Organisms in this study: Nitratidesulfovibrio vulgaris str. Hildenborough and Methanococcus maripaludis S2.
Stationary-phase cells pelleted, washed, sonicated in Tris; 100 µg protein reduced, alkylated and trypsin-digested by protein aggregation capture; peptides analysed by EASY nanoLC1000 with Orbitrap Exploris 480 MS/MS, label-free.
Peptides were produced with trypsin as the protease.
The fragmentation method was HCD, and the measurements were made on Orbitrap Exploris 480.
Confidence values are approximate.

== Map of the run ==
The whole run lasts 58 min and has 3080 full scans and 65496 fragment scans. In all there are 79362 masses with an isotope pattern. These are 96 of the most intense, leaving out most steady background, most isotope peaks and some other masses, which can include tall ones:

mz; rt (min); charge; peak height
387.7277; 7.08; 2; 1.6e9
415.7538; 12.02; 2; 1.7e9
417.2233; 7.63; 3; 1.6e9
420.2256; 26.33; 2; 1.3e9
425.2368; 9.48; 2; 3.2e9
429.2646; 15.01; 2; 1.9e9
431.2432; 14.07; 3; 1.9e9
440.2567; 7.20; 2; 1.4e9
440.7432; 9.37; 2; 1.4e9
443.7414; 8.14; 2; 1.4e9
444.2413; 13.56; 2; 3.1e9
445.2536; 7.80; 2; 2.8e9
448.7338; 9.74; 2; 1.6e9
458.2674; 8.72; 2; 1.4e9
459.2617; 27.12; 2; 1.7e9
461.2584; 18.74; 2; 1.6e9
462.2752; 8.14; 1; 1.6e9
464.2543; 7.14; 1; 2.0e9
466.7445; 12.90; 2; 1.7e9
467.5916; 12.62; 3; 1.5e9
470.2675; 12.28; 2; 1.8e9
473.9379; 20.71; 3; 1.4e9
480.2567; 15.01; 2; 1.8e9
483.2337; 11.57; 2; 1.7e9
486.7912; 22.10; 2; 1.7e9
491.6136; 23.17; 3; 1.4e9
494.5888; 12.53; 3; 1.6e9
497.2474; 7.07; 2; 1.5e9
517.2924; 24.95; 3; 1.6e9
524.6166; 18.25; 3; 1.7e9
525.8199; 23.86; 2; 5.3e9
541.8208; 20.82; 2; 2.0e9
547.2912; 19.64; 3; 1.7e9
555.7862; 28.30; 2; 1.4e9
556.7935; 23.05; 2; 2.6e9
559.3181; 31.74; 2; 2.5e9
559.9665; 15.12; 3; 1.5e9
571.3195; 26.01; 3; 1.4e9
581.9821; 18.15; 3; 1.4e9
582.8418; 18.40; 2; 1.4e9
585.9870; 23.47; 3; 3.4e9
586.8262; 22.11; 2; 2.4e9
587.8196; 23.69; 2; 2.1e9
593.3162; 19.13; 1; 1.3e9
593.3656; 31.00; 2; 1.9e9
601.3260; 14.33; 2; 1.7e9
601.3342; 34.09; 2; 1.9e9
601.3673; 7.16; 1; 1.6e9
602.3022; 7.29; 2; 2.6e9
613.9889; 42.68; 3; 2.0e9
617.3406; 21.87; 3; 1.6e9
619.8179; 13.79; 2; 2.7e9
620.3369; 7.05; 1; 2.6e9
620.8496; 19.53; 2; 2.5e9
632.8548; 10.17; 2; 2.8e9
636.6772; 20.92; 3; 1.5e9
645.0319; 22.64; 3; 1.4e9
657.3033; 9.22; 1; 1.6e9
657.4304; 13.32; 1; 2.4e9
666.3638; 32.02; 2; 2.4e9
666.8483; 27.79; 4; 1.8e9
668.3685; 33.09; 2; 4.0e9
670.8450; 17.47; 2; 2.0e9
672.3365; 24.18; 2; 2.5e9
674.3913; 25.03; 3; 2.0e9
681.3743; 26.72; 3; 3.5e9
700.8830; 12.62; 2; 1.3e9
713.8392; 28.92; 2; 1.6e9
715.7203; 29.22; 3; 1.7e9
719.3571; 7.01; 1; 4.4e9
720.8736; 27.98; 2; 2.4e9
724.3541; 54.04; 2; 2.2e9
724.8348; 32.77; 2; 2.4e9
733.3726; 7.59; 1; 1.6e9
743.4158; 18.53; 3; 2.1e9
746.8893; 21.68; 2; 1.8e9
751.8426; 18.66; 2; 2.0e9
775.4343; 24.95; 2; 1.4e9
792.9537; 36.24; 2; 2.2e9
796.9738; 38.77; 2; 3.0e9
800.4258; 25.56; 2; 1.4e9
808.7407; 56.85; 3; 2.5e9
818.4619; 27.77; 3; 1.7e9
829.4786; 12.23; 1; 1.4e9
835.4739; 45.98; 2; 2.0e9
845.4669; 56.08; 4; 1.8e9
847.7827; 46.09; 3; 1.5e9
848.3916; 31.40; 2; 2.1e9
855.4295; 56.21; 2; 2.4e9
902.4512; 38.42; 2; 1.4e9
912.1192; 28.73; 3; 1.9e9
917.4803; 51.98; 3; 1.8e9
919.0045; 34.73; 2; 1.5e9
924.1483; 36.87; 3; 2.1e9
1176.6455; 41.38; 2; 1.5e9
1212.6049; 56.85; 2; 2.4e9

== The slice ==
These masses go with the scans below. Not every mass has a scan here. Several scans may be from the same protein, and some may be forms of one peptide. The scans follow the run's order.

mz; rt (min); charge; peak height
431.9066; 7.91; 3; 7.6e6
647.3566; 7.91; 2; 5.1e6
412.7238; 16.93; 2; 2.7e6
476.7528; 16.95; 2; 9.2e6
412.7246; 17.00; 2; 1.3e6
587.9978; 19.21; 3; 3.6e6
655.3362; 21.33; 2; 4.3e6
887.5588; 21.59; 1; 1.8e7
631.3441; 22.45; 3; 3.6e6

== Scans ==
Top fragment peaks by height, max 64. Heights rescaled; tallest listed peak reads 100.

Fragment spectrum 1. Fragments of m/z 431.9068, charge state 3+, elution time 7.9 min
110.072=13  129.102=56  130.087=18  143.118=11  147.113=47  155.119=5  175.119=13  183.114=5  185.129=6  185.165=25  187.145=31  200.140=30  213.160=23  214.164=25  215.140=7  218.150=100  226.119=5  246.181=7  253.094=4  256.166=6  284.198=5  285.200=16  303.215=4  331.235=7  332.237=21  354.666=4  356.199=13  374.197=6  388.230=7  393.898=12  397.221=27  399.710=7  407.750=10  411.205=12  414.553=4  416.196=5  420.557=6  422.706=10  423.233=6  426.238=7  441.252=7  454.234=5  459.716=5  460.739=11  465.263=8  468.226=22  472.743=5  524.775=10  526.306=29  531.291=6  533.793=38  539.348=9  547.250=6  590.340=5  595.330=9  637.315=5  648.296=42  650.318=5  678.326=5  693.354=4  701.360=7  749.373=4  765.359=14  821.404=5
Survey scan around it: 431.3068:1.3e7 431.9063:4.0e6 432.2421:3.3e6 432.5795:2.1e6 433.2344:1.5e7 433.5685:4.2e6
Ion assignments:
mz,ion
147.113,y1 +K
246.181,y2 +V
407.750,y7^2+
465.263,y8^2+ +D
533.793,y9^2+ +H
356.199,y9^3+
590.340,y10^2+ +L
693.354,b6
468.226,b8^2+ +NQ
524.775,b9^2+ +I
129.102,y1-H2O
130.087,y1-NH3
459.716,b8-NH3^2+
200.140,a2
426.238,prec-NH3^3+
110.072,imm(H)
Suggested sequence: NLHDGRNQIVK
Est. probability: 99%
Source protein: Small ribosomal subunit protein eS4 (rps4e, P62428)

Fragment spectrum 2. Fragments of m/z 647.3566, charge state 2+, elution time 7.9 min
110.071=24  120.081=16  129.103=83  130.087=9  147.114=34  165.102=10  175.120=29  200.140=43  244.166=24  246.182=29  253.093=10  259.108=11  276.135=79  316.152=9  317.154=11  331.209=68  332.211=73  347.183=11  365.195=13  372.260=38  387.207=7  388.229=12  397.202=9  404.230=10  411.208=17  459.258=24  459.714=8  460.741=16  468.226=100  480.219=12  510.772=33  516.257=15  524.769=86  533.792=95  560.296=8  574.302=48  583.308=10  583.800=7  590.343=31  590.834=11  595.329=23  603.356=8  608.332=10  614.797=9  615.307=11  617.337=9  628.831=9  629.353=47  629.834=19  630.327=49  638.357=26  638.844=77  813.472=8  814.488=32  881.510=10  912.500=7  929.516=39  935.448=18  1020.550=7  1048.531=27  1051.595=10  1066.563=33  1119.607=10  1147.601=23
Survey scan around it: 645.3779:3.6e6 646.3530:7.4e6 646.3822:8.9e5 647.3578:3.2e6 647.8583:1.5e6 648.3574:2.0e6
Same neutral mass as scan 1, at another charge and at about the same time. The peaks in common include that scan's b8^2+, b9^2+, y1, y2, y9^2+ and y10^2+.
Ion assignments:
mz,ion
147.114,y1 +K
246.182,y2 +V
814.488,y7
929.516,y8 +D
1066.563,y9 +H
533.792,y9^2+
590.343,y10^2+ +L
365.195,b3 +NLH
480.219,b4 +D
935.448,b8
468.226,b8^2+
1048.531,b9 +I
524.769,b9^2+
1147.601,b10 +V
574.302,b10^2+
129.103,y1-H2O
130.087,y1-NH3
912.500,y8-NH3
347.183,b3-H2O
459.714,b8-NH3^2+
516.257,b9-NH3^2+
200.140,a2
1119.607,a10
638.357,prec-H2O^2+
638.844,prec-NH3^2+
253.093,HD internal
110.071,imm(H)
Suggested sequence: NLHDGRNQIVK
Est. probability: 99%
Source protein: Small ribosomal subunit protein eS4 (rps4e, P62428)

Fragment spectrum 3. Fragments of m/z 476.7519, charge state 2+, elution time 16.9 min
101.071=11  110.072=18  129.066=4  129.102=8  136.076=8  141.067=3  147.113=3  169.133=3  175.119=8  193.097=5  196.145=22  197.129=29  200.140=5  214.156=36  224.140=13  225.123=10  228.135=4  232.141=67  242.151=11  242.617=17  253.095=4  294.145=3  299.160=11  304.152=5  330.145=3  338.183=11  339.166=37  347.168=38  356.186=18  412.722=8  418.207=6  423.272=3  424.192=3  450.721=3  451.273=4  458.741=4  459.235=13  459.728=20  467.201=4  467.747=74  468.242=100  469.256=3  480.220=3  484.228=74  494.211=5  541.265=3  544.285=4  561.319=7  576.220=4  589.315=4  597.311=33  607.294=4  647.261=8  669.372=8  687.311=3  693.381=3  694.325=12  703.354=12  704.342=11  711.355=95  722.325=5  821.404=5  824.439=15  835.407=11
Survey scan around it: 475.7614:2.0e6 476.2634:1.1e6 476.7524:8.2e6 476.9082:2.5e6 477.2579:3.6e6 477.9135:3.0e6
Ion assignments:
mz,ion
175.119,y1 +R
232.141,y2 +G
347.168,y3 +D
484.228,y4 +H
242.617,y4^2+
597.311,y5 +L
299.160,y5^2+
711.355,y6 +N
824.439,y7 +L
412.722,y7^2+
242.151,b2 +QL
330.145,y3-NH3
467.201,y4-NH3
694.325,y6-NH3
224.140,b2-H2O
225.123,b2-NH3
338.183,b3-H2O
339.166,b3-NH3
589.315,b5-NH3
703.354,b6-H2O
704.342,b6-NH3
101.071,a1
214.156,a2
467.747,prec-H2O^2+
468.242,prec-NH3^2+
200.140,LN-CO internal
228.135,LN internal
253.095,HD internal
480.220,NLHD internal
110.072,imm(H)
Suggested sequence: QLNLHDGR
Est. probability: 99%
Source protein: Small ribosomal subunit protein eS4 (rps4e, P62428)

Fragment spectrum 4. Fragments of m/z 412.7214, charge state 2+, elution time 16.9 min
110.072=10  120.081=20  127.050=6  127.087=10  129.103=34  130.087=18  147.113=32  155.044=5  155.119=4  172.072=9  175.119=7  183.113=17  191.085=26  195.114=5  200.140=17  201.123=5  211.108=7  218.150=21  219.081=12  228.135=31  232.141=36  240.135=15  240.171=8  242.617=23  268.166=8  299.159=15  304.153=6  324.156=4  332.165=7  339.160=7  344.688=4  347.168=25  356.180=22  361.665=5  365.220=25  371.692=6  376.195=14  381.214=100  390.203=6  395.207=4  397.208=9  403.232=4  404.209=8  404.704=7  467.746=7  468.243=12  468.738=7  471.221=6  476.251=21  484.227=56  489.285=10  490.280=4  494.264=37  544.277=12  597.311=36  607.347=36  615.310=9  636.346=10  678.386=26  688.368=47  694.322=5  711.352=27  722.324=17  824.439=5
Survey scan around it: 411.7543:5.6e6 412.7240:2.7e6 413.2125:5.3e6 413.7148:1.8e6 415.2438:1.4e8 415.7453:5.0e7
Relative to scan 3, the neutral mass is about 128.06 Da lighter. The two peak together, so the shorter may have broken off the longer in the ion source. The peaks in common include scan 3's y1, y2, y3, y4, y4^2+, y5, y5^2+ and y6.
Ion assignments:
mz,ion
175.119,y1 +R
232.141,y2 +G
347.168,y3 +D
484.227,y4 +H
242.617,y4^2+
597.311,y5 +L
299.159,y5^2+
711.352,y6 +N
356.180,y6^2+
228.135,b2 +LN
694.322,y6-NH3
211.108,b2-NH3
200.140,a2
404.209,prec-NH3^2+
824.439,prec
110.072,imm(H)
Suggested sequence: LNLHDGR
Est. probability: 99%
Source protein: Small ribosomal subunit protein eS4 (rps4e, P62428)

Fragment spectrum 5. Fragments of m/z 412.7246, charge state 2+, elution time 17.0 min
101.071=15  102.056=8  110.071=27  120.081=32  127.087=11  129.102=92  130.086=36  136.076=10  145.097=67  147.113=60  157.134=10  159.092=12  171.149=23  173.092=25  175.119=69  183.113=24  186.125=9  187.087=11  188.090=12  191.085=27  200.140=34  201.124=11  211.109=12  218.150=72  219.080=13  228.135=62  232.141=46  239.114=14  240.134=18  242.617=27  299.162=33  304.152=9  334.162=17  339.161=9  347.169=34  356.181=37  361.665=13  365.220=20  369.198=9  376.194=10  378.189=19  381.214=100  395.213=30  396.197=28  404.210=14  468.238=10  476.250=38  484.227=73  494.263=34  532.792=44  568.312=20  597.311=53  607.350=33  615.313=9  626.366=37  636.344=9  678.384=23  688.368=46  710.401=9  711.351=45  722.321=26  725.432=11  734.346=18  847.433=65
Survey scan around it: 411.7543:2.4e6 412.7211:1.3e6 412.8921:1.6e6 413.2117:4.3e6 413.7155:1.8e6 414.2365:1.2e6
Same precursor as scan 4 and at about the same time. The peaks in common include that scan's y2, y3, y4, y4^2+, y5, y5^2+, y6 and y6^2+.
Ion assignments:
mz,ion
175.119,y1 +R
232.141,y2 +G
347.169,y3 +D
484.227,y4 +H
242.617,y4^2+
597.311,y5 +L
299.162,y5^2+
711.351,y6 +N
356.181,y6^2+
228.135,b2 +LN
211.109,b2-NH3
200.140,a2
404.210,prec-NH3^2+
110.071,imm(H)
Suggested sequence: LNLHDGR
Est. probability: 99%
Source protein: Small ribosomal subunit protein eS4 (rps4e, P62428)

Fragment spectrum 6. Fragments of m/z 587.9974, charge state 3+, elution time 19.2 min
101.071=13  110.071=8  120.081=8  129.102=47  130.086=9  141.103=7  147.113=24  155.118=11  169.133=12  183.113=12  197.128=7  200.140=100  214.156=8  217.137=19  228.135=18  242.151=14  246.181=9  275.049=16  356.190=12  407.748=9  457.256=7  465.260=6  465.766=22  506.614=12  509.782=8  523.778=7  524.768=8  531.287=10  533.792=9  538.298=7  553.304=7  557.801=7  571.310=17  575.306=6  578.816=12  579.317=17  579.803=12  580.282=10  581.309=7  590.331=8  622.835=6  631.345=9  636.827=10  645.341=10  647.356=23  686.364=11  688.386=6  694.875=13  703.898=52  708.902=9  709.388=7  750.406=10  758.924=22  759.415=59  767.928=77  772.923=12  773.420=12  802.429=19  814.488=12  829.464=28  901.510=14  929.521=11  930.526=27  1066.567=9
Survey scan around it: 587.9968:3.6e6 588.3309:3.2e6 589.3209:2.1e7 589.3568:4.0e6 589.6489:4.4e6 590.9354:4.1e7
Compared with scan 2, this peptide measures about 468.27 Da heavier. The peaks in common include scan 2's y1, y2, y7, y8, y9, y9^2+ and y10^2+.
Ion assignments:
mz,ion
147.113,y1 +K
246.181,y2 +V
814.488,y7
407.748,y7^2+
929.521,y8 +D
465.260,y8^2+
1066.567,y9 +H
533.792,y9^2+
590.331,y10^2+ +L
647.356,y11^2+ +N
703.898,y12^2+ +L
767.928,y13^2+ +Q
228.135,b2 +NI
356.190,b3 +Q
581.309,b10^2+
129.102,y1-H2O
130.086,y1-NH3
758.924,y13-H2O^2+
759.415,y13-NH3^2+
200.140,a2
214.156,IQ-CO internal
242.151,IQ internal
101.071,imm(Q)
110.071,imm(H)
Suggested sequence: NIQLNLHDGRNQIVK
Est. probability: 99%
Source protein: Small ribosomal subunit protein eS4 (rps4e, P62428)

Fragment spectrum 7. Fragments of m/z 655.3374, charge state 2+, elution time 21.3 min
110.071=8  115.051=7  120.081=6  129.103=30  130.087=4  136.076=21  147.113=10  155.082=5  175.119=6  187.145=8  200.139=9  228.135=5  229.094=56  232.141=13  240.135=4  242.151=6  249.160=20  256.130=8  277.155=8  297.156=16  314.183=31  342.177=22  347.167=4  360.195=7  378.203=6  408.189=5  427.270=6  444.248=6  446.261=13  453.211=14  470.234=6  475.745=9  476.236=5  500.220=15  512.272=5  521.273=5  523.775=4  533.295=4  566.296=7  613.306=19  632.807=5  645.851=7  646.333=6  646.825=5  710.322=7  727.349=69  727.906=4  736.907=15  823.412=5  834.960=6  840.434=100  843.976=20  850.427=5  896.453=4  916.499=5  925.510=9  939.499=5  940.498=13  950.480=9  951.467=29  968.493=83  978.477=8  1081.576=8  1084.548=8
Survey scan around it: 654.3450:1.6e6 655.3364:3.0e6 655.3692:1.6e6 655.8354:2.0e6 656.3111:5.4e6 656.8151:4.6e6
Against scan 3, the neutral mass is about 357.17 Da heavier. Recurring here: that scan's y1, y2 and y3.
Ion assignments:
mz,ion
175.119,y1 +R
232.141,y2 +G
347.167,y3 +D
500.220,y4 +H[Oxidation]
613.306,y5 +L
727.349,y6 +N
840.434,y7 +L
968.493,y8 +Q
1081.576,y9 +I
115.051,b2 +GG
229.094,b3 +N
342.177,b4 +I
470.234,b5 +Q
710.322,y6-NH3
823.412,y7-NH3
950.480,y8-H2O
951.467,y8-NH3
475.745,y8-H2O^2+
476.236,y8-NH3^2+
453.211,b5-NH3
566.296,b6-NH3
314.183,a4
646.333,prec-H2O^2+
646.825,prec-NH3^2+
200.139,NI-CO internal
228.135,NI internal
242.151,IQ internal
110.071,imm(H)
Suggested sequence: GGNIQLNLH[Oxidation]DGR
Est. probability: 90%
Source protein: Small ribosomal subunit protein eS4 (rps4e, P62428)

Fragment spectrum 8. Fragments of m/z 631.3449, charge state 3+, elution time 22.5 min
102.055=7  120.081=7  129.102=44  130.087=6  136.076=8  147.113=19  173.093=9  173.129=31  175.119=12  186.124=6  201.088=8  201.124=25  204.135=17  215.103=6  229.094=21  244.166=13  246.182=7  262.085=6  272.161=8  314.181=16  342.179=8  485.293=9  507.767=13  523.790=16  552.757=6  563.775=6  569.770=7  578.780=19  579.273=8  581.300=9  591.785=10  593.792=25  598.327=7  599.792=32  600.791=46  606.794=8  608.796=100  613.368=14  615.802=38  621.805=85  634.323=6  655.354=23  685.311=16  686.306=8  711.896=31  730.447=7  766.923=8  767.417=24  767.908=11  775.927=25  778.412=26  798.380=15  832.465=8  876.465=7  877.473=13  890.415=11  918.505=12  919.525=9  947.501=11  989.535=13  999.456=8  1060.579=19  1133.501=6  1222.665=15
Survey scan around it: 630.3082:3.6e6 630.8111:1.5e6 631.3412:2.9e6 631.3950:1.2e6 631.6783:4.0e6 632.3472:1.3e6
Relative to scan 6, this peptide measures about 130.04 Da heavier. The peaks in common include scan 6's y1 and y2. Moved by the same mass, divided by the ion's charge: scan 6's y10^2+ to 655.354 (y11^2+ here).
Ion assignments:
mz,ion
147.113,y1 +K
246.182,y2 +V
244.166,y4^2+ +QI
598.327,y10^2+
655.354,y11^2+ +N
711.896,y12^2+ +L
775.927,y13^2+ +Q
832.465,y14^2+ +I
229.094,b3 +GGN
342.179,b4 +I
129.102,y1-H2O
130.087,y1-NH3
766.923,y13-H2O^2+
767.417,y13-NH3^2+
314.181,a4
Suggested sequence: GGNIQLNLH[Oxidation]DGRNQIVK
Est. probability: 60%
Source protein: Small ribosomal subunit protein eS4 (rps4e, P62428), if the peptide is right

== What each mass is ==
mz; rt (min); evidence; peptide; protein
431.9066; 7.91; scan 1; NLHDGRNQIVK; rps4e
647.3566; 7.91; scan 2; NLHDGRNQIVK; rps4e
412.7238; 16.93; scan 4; LNLHDGR; rps4e
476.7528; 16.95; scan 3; QLNLHDGR; rps4e
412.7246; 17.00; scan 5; LNLHDGR; rps4e
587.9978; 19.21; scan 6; NIQLNLHDGRNQIVK; rps4e
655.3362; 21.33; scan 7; GGNIQLNLH[Oxidation]DGR; rps4e
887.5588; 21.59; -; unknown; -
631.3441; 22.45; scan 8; GGNIQLNLH[Oxidation]DGRNQIVK (uncertain); rps4e, if the peptide is right

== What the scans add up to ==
- Scans 1, 2, 3, 4, 5, 6 and 7: 5 peptides of Small ribosomal subunit protein eS4 (rps4e, P62428). These scans cover residues 133-149 of its 244 residues. Scan 8 may belong here too.